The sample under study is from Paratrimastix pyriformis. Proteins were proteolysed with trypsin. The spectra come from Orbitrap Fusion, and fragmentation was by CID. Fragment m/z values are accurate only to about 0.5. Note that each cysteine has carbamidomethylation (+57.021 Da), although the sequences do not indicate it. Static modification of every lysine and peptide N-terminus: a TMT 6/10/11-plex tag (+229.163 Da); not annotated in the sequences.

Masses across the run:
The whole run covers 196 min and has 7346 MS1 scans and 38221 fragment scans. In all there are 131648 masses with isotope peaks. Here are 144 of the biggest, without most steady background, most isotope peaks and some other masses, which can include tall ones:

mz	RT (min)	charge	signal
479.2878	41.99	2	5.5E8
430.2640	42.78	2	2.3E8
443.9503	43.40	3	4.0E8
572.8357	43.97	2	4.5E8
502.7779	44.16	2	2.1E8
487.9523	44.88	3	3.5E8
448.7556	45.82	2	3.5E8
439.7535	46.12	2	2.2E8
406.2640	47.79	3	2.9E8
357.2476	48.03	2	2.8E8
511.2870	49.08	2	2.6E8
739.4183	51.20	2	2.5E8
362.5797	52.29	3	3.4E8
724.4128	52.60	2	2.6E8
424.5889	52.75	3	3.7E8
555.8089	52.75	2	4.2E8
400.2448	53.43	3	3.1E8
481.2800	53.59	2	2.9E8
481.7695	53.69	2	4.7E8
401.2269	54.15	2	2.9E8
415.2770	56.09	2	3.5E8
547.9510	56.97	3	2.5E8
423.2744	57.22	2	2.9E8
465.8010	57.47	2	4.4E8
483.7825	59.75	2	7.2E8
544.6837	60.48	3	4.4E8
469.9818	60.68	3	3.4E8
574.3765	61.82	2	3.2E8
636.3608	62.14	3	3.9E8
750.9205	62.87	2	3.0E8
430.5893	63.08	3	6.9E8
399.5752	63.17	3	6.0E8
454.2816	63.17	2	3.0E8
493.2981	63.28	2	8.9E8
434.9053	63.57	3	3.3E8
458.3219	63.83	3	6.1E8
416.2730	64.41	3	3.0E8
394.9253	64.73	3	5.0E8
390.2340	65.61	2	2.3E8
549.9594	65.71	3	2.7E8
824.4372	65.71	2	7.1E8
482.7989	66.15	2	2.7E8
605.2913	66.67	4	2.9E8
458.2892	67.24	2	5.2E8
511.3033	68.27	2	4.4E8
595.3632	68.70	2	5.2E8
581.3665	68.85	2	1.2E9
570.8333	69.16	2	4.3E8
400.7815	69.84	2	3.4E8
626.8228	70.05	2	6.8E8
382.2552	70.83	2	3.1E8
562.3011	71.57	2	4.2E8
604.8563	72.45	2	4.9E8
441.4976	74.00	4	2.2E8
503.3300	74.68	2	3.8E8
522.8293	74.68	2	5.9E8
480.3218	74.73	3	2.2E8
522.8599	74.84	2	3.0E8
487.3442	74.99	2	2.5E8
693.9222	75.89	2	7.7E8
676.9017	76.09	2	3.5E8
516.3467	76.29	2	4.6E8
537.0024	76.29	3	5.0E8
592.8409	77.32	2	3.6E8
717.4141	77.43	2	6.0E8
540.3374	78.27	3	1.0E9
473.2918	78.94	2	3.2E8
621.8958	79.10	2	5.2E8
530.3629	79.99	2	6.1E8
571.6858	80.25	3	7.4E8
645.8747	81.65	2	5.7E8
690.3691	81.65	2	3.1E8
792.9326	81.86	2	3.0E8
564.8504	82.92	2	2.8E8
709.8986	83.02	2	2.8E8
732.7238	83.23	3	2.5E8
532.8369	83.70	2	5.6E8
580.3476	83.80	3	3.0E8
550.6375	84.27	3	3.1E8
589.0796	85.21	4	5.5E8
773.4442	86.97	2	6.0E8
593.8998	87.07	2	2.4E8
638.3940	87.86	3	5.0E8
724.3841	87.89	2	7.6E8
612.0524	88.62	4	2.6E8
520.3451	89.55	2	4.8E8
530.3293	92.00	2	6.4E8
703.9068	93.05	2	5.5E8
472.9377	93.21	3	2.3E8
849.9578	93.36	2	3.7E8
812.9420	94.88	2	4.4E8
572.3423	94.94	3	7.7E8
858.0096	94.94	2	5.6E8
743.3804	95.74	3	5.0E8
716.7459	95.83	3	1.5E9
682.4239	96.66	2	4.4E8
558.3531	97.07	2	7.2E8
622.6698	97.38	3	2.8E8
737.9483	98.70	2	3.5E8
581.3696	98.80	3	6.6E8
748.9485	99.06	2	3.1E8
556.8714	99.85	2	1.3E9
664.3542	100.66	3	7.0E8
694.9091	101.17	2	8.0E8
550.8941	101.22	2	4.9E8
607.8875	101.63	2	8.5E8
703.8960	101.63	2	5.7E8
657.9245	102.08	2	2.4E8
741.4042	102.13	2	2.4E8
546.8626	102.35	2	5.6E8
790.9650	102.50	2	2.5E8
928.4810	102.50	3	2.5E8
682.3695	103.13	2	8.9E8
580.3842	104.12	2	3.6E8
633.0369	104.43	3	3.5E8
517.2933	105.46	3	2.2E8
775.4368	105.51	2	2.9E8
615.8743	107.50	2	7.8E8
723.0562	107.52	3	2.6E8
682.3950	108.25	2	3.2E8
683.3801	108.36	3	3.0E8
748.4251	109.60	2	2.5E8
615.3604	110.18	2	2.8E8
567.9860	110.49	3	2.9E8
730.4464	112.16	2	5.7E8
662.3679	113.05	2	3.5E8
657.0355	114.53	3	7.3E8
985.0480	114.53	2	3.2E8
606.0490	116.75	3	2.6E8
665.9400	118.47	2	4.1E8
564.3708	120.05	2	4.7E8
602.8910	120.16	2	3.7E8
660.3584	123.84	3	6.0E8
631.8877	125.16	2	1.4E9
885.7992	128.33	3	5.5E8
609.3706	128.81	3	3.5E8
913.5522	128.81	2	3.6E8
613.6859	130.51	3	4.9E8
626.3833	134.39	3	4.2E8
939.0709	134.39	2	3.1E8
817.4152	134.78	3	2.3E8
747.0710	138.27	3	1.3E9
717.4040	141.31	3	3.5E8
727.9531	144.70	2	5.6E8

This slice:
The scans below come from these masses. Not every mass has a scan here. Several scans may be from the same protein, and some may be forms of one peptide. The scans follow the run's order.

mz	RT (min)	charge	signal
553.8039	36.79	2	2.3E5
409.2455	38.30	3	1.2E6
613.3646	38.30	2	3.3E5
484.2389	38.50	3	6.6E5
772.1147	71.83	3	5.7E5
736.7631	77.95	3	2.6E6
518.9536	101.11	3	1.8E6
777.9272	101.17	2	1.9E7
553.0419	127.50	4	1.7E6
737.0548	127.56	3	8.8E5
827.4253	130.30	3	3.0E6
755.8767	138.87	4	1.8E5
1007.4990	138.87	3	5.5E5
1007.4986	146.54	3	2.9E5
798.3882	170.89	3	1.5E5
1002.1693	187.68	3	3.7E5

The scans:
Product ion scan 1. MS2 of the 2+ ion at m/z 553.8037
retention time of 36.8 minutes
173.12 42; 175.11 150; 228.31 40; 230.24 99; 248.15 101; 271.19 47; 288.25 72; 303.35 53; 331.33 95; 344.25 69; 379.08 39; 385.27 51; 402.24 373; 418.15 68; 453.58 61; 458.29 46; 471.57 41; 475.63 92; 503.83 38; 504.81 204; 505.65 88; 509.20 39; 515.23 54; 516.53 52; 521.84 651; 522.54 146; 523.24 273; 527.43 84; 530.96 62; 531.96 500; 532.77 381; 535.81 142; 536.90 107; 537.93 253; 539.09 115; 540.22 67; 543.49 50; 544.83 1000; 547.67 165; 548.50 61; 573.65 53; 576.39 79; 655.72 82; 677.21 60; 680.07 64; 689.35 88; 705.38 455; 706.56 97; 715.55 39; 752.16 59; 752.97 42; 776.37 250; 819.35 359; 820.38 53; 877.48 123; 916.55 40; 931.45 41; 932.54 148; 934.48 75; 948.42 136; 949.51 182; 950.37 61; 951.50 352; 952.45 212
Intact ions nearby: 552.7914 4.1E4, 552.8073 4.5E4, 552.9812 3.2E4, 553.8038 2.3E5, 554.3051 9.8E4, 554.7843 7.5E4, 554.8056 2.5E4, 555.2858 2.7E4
Sequences that fit:
#1 TSGTENLR (good)
From: Inositol 5-phosphatase 1 (PAPYR_5966, A0ABQ8UG99)
Ions assigned:
y1	175.11
y2-NH3	271.19
y2	288.25
a1	303.35
b1	331.33
y3-NH3	385.27
y3	402.24
b2	418.15
precursor-H2O(2+)	544.83
b4	576.39
y6	689.35
b5	705.38
b5 M+1	706.56
y7	776.37
b6	819.35
b6 M+1	820.38
b7	932.54

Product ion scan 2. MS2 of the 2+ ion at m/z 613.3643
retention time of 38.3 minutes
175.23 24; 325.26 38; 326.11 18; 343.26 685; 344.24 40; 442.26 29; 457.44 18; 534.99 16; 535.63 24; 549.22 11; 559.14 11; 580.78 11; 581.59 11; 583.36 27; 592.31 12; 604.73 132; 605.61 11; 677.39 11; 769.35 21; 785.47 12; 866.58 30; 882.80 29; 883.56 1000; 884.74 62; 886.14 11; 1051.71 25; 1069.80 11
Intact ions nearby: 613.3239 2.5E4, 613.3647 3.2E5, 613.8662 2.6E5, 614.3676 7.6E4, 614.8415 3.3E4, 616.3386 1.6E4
Sequences that fit:
#1 ARPLTDPAR (firm)
From: Uncharacterized protein (PAPYR_2294, A0ABQ8UQ11)
Ions assigned:
y1	175.23
y3-H2O	325.26
y3	343.26
b6(2+)	442.26
precursor-H2O(2+)	604.73
y7	769.35
b6-NH3	866.58
b6	883.56
b6 M+1	884.74
b8	1051.71

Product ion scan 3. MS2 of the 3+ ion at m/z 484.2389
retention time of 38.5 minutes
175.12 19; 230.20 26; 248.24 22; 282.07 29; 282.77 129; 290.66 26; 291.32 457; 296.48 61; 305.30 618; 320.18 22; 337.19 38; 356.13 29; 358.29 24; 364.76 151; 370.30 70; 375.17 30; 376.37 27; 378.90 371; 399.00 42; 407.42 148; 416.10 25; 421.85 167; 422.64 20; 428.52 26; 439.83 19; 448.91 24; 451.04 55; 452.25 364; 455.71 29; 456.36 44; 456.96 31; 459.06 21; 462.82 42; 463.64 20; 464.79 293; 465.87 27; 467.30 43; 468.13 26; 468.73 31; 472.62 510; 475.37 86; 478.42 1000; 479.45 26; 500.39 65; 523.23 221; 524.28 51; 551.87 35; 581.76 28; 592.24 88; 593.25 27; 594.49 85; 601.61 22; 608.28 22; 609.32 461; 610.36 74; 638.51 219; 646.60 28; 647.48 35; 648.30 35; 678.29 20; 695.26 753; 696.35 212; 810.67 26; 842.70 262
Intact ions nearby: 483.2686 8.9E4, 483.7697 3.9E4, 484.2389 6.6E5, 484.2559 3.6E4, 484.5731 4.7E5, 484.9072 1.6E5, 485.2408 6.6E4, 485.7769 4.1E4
Sequences that fit:
#1 QNHFGDAYNR (firm)
From: Uncharacterized protein (PAPYR_2294, A0ABQ8UQ11)
Ions assigned:
y1	175.12
b3(2+)	305.30
b1	358.29
b4(2+)	378.90
b5(2+)	407.42
y7(2+)	421.85
y3	452.25
b6(2+)	464.79
precursor-H2O(3+)	478.42
b7(2+)	500.39
y4	523.23
y4 M+1	524.28
b8(2+)	581.76
b3-NH3	592.24
b3-NH3 M+1	593.25
b3	609.32
b3 M+1	610.36
y5	638.51
y6	695.26
y6 M+1	696.35

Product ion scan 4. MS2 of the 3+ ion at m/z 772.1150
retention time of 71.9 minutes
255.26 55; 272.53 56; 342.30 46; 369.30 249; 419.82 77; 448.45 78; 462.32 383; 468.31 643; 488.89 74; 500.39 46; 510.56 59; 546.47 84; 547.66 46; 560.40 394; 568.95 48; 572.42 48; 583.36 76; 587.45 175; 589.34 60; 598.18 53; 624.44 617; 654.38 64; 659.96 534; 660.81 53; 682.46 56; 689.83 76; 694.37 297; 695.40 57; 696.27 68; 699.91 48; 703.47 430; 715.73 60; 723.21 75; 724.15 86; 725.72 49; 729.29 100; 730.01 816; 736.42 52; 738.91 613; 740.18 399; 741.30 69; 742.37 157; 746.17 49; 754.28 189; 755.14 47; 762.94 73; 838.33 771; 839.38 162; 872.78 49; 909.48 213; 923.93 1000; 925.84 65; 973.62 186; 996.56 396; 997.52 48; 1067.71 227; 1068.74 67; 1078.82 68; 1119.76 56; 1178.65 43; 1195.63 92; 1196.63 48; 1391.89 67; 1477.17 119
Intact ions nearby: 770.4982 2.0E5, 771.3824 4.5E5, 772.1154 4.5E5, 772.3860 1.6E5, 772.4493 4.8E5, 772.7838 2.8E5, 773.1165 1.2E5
Sequences that fit:
#1 KPAPAPVQASAPSADVPPR (firm)
From: peptidyl-tRNA hydrolase (PAPYR_108, A0ABQ8UUW1)
Ions assigned:
y2-NH3	255.26
y3	369.30
y8(2+)	419.82
b5(2+)	462.32
y4	468.31
b7(2+)	560.40
y5	583.36
b1	587.45
y12-H2O(2+)	589.34
b8(2+)	624.44
y6	654.38
b9(2+)	659.96
b10-H2O(2+)	694.37
b10(2+)	703.47
b11-H2O(2+)	730.01
b11(2+)	738.91
y8	838.33
y8 M+1	839.38
y9	909.48
b15(2+)	923.93
b16(2+)	973.62
y10	996.56
y10 M+1	997.52
y11	1067.71
y11 M+1	1068.74
b7	1119.76
y12-NH3	1178.65
y12	1195.63
y12 M+1	1196.63
y14	1391.89

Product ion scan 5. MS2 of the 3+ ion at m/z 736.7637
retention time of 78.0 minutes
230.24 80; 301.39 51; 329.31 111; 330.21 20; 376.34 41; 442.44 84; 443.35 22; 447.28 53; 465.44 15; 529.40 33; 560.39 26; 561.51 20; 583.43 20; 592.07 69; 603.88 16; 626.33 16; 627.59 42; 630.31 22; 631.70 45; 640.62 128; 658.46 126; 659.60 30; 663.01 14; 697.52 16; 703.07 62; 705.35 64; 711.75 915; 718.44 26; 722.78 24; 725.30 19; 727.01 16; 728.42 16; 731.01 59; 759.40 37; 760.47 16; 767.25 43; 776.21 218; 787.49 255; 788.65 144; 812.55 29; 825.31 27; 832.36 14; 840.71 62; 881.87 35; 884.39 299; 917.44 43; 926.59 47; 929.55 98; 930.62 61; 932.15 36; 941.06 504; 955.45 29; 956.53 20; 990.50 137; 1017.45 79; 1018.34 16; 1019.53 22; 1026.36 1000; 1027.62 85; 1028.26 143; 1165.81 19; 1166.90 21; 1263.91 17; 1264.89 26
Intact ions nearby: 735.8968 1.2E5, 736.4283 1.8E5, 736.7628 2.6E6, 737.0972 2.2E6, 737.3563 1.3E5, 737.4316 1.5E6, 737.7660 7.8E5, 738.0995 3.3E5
Sequences that fit:
#1 VISEEPAAPRPNSAIAK (firm)
From: Thioredoxin domain-containing protein (PAPYR_4644, A0ABQ8UM47)
Ions assigned:
a1	301.39
b1	329.31
y1	376.34
b2	442.44
b2 M+1	443.35
y2	447.28
b3	529.40
y3	560.39
y9(2+)	592.07
b10(2+)	640.62
b4	658.46
b4 M+1	659.60
y12(2+)	711.75
y5	718.44
precursor-H2O(3+)	731.01
y13(2+)	776.21
b5	787.49
b5 M+1	788.65
y14(2+)	840.71
b6 or y15(2+)	884.39
y7	929.55
y7 M+1	930.62
b7	955.45
b7 M+1	956.53
b8	1026.36

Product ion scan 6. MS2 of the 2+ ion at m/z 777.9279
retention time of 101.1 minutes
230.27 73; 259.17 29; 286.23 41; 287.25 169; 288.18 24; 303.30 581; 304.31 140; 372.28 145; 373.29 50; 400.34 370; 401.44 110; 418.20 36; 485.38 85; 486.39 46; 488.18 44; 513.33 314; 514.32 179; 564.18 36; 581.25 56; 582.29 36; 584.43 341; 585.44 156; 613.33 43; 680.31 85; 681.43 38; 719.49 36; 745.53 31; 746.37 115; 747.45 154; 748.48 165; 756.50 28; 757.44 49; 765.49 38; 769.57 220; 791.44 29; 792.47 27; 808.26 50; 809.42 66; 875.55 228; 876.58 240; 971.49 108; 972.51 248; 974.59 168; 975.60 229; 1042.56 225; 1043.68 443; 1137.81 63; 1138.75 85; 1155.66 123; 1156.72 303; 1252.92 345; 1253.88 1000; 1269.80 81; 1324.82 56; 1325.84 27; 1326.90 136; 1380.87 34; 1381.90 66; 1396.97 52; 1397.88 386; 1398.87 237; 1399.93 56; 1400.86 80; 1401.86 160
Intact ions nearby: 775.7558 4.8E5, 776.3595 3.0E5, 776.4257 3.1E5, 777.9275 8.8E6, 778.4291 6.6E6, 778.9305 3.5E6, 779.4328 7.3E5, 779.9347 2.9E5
Sequences that fit:
#1 GLIAYQVYDAGR (firm)
From: peptidyl-tRNA hydrolase (PAPYR_108, A0ABQ8UUW1)
Ions assigned:
a1	259.17
y3-NH3	286.23
b1	287.25
y3	303.30
a2	372.28
b2	400.34
b2 M+1	401.44
y4	418.20
a3	485.38
b3	513.33
y5-NH3	564.18
y5	581.25
b4	584.43
b4 M+1	585.44
y6	680.31
y6 M+1	681.43
a5	719.49
b5	747.45
y7-NH3	791.44
b6	875.55
y8	971.49
b7	974.59
y9	1042.56
b8	1137.81
y10	1155.66
b11	1380.87

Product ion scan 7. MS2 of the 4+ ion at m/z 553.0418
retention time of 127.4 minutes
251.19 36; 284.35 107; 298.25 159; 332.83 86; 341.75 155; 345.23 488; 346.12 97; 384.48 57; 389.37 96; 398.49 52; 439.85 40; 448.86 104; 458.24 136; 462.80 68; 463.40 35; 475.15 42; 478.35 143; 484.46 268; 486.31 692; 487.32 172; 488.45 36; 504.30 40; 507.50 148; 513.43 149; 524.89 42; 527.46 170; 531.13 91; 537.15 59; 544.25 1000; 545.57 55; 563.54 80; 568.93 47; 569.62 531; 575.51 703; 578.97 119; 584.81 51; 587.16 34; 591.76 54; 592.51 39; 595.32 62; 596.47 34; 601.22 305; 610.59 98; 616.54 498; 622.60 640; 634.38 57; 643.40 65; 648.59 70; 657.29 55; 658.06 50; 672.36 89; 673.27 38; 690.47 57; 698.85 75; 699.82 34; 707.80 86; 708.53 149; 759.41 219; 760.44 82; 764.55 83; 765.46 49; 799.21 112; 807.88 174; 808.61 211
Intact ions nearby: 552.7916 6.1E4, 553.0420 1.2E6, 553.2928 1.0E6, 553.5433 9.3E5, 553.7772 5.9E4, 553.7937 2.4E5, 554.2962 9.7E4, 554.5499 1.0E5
Sequences that fit:
#1 DIHSIEEFLHSADPTLR (firm)
From: Thioredoxin domain-containing protein (PAPYR_4644, A0ABQ8UM47)
Ions assigned:
b3(2+)	298.25
b4(2+)	341.75
b1	345.23
y3 or b5-H2O(2+)	389.37
y8(2+)	448.86
b2	458.24
b6(2+)	462.80
y4	486.31
y4 M+1	487.32
b7(2+)	527.46
b13(3+)	575.51
y10(2+)	578.97
b3	595.32
y5 or b8(2+)	601.22
y16(3+)	622.60
y11(2+)	643.40
y6	672.36
y6 M+1	673.27
y12(2+)	707.80
y7	759.41
y7 M+1	760.44
y13(2+)	764.55
y14(2+)	807.88

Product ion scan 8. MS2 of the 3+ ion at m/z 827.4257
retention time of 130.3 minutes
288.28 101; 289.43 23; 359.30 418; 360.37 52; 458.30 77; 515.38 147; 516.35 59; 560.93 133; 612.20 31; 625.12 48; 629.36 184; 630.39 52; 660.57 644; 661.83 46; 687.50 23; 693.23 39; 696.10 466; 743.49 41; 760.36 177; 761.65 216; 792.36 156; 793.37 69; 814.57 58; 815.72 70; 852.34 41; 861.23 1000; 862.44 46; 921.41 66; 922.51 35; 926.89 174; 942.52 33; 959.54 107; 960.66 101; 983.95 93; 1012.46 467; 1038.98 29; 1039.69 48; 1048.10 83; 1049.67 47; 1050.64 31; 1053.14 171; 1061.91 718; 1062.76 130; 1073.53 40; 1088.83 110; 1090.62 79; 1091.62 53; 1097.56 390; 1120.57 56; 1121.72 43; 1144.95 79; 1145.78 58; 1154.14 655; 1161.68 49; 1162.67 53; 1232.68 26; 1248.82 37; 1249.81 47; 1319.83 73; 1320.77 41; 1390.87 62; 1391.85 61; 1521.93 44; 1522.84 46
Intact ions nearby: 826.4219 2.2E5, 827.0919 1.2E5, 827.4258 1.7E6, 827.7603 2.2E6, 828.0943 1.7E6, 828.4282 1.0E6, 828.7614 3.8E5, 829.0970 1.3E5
Sequences that fit:
#1 SFQTVEQAQAAMQAMNGVAIR (firm)
From: Nucleolin S homeolog (PAPYR_8034, A0ABQ8UBH7)
Ions assigned:
y2	288.28
y3	359.30
y3 M+1	360.37
y4	458.30
y5	515.38
y5 M+1	516.35
b8(2+)	560.93
y6	629.36
y6 M+1	630.39
b10(2+)	660.57
b11(2+)	696.10
y7-NH3	743.49
y7	760.36
b12(2+)	761.65
b5	792.36
b5 M+1	793.37
b14(2+)	861.23
b6	921.41
b6 M+1	922.51
b15(2+)	926.89
y9-NH3	942.52
y9	959.54
b16(2+)	983.95
b17(2+)	1012.46
b7	1049.67
b7 M+1	1050.64
b18(2+)	1061.91
y10	1090.62
y10 M+1	1091.62
b8	1120.57
b8 M+1	1121.72
y11	1161.68
y12	1232.68
b9	1248.82
b10	1319.83
b10 M+1	1320.77
b11	1390.87
b11 M+1	1391.85
b12	1521.93
b12 M+1	1522.84

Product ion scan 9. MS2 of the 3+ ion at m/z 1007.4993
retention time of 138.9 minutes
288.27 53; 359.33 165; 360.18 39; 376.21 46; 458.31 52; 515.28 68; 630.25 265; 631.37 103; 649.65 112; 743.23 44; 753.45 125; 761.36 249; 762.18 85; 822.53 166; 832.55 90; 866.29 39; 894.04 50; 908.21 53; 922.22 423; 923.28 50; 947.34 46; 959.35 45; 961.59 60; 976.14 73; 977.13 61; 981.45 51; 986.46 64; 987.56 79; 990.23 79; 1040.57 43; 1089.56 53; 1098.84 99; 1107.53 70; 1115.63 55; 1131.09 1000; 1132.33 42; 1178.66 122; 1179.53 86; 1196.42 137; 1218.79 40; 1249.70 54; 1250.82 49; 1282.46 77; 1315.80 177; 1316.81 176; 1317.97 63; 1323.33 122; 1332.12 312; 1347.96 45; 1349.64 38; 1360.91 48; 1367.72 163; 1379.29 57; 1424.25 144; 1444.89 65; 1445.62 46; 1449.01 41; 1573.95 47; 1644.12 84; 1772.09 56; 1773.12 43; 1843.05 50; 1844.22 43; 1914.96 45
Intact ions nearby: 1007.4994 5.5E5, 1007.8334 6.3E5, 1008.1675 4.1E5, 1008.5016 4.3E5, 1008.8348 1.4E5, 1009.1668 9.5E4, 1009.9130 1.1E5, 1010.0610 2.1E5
Compared with scan 8, the neutral mass is about 540.22 Da heavier. The peaks in common include scan 8's y2, y3, y4 and y5. Shifted by that mass, divided by the ion's charge: that scan's b18(2+) to 1332.12 (b23(2+) here).
Sequences that fit:
#1 GFGYVSFQTVEQAQAAM[Oxidation]QAMN[Deamidated]GVAIR (good)
#2 GFGYVSFQTVEQAQAAMQAM[Oxidation]N[Deamidated]GVAIR (speculative)
These differ only in where the modification sits.
From: Nucleolin S homeolog (PAPYR_8034, A0ABQ8UBH7)
Ions assigned (top candidate):
y2	288.27
y3	359.33
y3 M+1	360.18
y4	458.31
y5	515.28
y6	630.25
y6 M+1	631.37
b5	753.45
y7	761.36
y7 M+1	762.18
b6-H2O or b13(2+)	822.53
y8	832.55
y17-H2O(2+)	894.04
b15(2+)	922.22
b7	987.56
y10-H2O	1089.56
y10	1107.53
b8	1115.63
y11	1178.66
y11 M+1	1179.53
b20(2+)	1196.42
y12	1249.70
y12 M+1	1250.82
b10	1315.80
b10 M+1	1316.81
b23(2+)	1332.12
b11	1444.89
b14	1772.09
b14 M+1	1773.12
b15	1843.05
b15 M+1	1844.22

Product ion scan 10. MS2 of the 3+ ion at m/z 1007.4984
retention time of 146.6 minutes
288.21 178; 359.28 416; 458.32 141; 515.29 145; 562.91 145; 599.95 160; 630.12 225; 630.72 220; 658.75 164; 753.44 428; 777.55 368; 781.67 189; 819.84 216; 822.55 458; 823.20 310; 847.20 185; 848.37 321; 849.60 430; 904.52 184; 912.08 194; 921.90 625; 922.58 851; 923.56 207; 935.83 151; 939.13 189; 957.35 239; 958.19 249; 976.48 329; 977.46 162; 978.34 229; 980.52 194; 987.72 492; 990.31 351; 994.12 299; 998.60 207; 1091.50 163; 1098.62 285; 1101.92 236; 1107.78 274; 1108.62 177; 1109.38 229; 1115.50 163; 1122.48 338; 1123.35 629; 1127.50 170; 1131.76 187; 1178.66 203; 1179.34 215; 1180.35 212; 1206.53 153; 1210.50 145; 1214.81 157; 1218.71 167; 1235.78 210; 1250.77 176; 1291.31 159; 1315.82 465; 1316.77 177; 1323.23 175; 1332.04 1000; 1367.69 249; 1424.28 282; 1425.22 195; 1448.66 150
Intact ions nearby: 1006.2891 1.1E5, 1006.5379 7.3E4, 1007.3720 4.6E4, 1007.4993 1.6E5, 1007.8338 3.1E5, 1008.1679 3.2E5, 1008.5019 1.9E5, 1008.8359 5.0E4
The same precursor as scan 9, but 8 min later. A modification may sit on another residue here, which would move the fragments between the two sites. Recurring here: that scan's b15(2+), b23(2+), y2, y3, y4, y5, y10 and y11.
Sequences that fit:
#1 GFGYVSFQTVEQAQAAMQAM[Oxidation]N[Deamidated]GVAIR (firm)
From: Nucleolin S homeolog (PAPYR_8034, A0ABQ8UBH7)
Ions assigned:
y2	288.21
y3	359.28
y4	458.32
y5	515.29
b5	753.44
y7	777.55
b13(2+)	822.55
y8	848.37
b15(2+)	921.90
y9	976.48
y9 M+1	977.46
b7	987.72
y20(2+)	1091.50
b8-NH3	1098.62
y10	1107.78
y10 M+1	1108.62
b8	1115.50
b19(2+)	1122.48
y11	1178.66
b10	1315.82
b10 M+1	1316.77
b23(2+)	1332.04
y14	1448.66

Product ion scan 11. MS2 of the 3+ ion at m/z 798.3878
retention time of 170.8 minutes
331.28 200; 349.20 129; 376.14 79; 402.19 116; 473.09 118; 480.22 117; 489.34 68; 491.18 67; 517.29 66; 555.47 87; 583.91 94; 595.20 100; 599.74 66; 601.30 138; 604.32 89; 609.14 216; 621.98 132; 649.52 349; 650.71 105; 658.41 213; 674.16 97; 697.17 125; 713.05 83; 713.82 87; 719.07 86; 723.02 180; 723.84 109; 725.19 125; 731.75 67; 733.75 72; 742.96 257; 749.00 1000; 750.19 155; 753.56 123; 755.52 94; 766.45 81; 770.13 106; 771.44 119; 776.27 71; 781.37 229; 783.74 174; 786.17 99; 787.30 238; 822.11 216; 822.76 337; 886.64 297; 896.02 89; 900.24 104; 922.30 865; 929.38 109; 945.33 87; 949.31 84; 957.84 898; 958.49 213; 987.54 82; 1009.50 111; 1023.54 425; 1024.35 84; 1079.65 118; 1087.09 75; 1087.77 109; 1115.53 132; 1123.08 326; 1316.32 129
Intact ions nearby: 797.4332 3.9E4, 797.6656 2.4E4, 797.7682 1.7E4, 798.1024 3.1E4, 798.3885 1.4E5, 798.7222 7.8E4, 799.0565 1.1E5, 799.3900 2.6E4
Relative to scan 10, the neutral mass is about 627.33 Da lighter. Recurring here: that scan's b7, b8, b13(2+) and b15(2+). Shifted by that mass: scan 10's y9 to 349.20 (y3 here), y10 to 480.22 (y4 here).
Sequences that fit:
#1 GFGYVSFQTVEQAQAAMQAM (good)
From: Nucleolin S homeolog (PAPYR_8034, A0ABQ8UBH7)
Ions assigned:
y3	349.20
y4	480.22
b3	491.18
b10-H2O(2+)	649.52
b10(2+)	658.41
b11-H2O(2+)	713.82
b11(2+)	723.02
b12(2+)	787.30
b13(2+)	822.76
b14(2+)	886.64
b15(2+)	922.30
y9	949.31
b16(2+)	957.84
b7	987.54
b18(2+)	1087.09
b8	1115.53

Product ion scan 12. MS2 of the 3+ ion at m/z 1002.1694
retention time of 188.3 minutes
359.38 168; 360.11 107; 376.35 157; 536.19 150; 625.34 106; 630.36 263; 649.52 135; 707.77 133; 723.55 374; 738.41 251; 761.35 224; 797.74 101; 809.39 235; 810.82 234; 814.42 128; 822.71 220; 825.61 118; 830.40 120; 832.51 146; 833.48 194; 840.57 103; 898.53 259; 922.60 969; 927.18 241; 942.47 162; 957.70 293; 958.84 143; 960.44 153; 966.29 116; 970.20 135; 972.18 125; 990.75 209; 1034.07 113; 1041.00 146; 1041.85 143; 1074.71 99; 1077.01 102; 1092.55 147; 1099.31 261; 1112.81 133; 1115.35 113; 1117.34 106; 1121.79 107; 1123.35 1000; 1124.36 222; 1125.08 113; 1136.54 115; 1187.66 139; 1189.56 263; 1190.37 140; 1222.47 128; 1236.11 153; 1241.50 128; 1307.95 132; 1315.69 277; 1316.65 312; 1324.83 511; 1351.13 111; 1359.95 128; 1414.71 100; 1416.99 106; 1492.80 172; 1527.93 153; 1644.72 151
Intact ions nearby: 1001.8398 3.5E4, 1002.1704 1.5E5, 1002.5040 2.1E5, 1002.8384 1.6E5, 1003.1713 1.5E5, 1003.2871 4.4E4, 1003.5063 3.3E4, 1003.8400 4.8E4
Against scan 10, the neutral mass is about 15.99 Da lighter. Shared peaks include that scan's b10, b13(2+) and y3. Moved by the same mass: that scan's y7 to 761.35, y8 to 832.51, y9 to 960.44.
Sequences that fit:
#1 GFGYVSFQTVEQAQAAMQAMN[Deamidated]GVAIR (fair)
#2 ISDPVVSYSESVTAESSEVCLCK (speculative)
More than one peptide fits the precursor and some of the fragments.
From: Nucleolin S homeolog (PAPYR_8034, A0ABQ8UBH7), if the peptide is right
Ions assigned (top candidate):
y3	359.38
y6	630.36
y7	761.35
y8-H2O	814.42
b13(2+)	822.71
y8	832.51
b6	840.57
y9-H2O	942.47
b16(2+)	957.70
y9	960.44
b10	1315.69
y25(2+)	1359.95

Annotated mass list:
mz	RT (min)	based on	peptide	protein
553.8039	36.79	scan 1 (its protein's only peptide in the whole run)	TSGTENLR	Inositol 5-phosphatase 1 (A0ABQ8UG99) (rests on one peptide)
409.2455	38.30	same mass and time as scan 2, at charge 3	ARPLTDPAR	Uncharacterized protein (A0ABQ8UQ11)
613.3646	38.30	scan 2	ARPLTDPAR	Uncharacterized protein (A0ABQ8UQ11)
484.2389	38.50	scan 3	QNHFGDAYNR	Uncharacterized protein (A0ABQ8UQ11)
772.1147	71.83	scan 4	KPAPAPVQASAPSADVPPR	peptidyl-tRNA hydrolase (A0ABQ8UUW1)
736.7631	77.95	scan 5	VISEEPAAPRPNSAIAK	Thioredoxin domain-containing protein (A0ABQ8UM47)
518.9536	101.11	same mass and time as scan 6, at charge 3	GLIAYQVYDAGR	peptidyl-tRNA hydrolase (A0ABQ8UUW1)
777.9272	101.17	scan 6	GLIAYQVYDAGR	peptidyl-tRNA hydrolase (A0ABQ8UUW1)
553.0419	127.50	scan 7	DIHSIEEFLHSADPTLR	Thioredoxin domain-containing protein (A0ABQ8UM47)
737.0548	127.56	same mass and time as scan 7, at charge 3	DIHSIEEFLHSADPTLR	Thioredoxin domain-containing protein (A0ABQ8UM47)
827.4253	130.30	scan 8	SFQTVEQAQAAMQAMNGVAIR	Nucleolin S homeolog (A0ABQ8UBH7)
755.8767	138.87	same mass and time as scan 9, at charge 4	GFGYVSFQTVEQAQAAM[Oxidation]QAMN[Deamidated]GVAIR (site uncertain)	Nucleolin S homeolog (A0ABQ8UBH7)
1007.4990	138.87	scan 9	GFGYVSFQTVEQAQAAM[Oxidation]QAMN[Deamidated]GVAIR (site uncertain)	Nucleolin S homeolog (A0ABQ8UBH7)
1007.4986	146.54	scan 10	GFGYVSFQTVEQAQAAMQAM[Oxidation]N[Deamidated]GVAIR	Nucleolin S homeolog (A0ABQ8UBH7)
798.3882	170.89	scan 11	GFGYVSFQTVEQAQAAMQAM	Nucleolin S homeolog (A0ABQ8UBH7)
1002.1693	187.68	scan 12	GFGYVSFQTVEQAQAAMQAMN[Deamidated]GVAIR (uncertain)	Nucleolin S homeolog (A0ABQ8UBH7), if the peptide is right

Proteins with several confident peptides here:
- Scans 2 and 3: 2 peptides of Uncharacterized protein (PAPYR_2294, A0ABQ8UQ11). These scans cover residues 14-23 and 159-167 of its 795 residues.
- Scans 4 and 6: 2 peptides of peptidyl-tRNA hydrolase (PAPYR_108, A0ABQ8UUW1). These scans cover residues 38-56 and 138-149 of its 180 residues.
- Scans 5 and 7: 2 peptides of Thioredoxin domain-containing protein (PAPYR_4644, A0ABQ8UM47). These scans cover residues 629-645 and 726-742 of its 776 residues.
- Scans 8, 9, 10 and 11: 3 peptides of Nucleolin S homeolog (PAPYR_8034, A0ABQ8UBH7). These scans cover residues 498-523 of its 562 residues. Scan 12 may belong here too.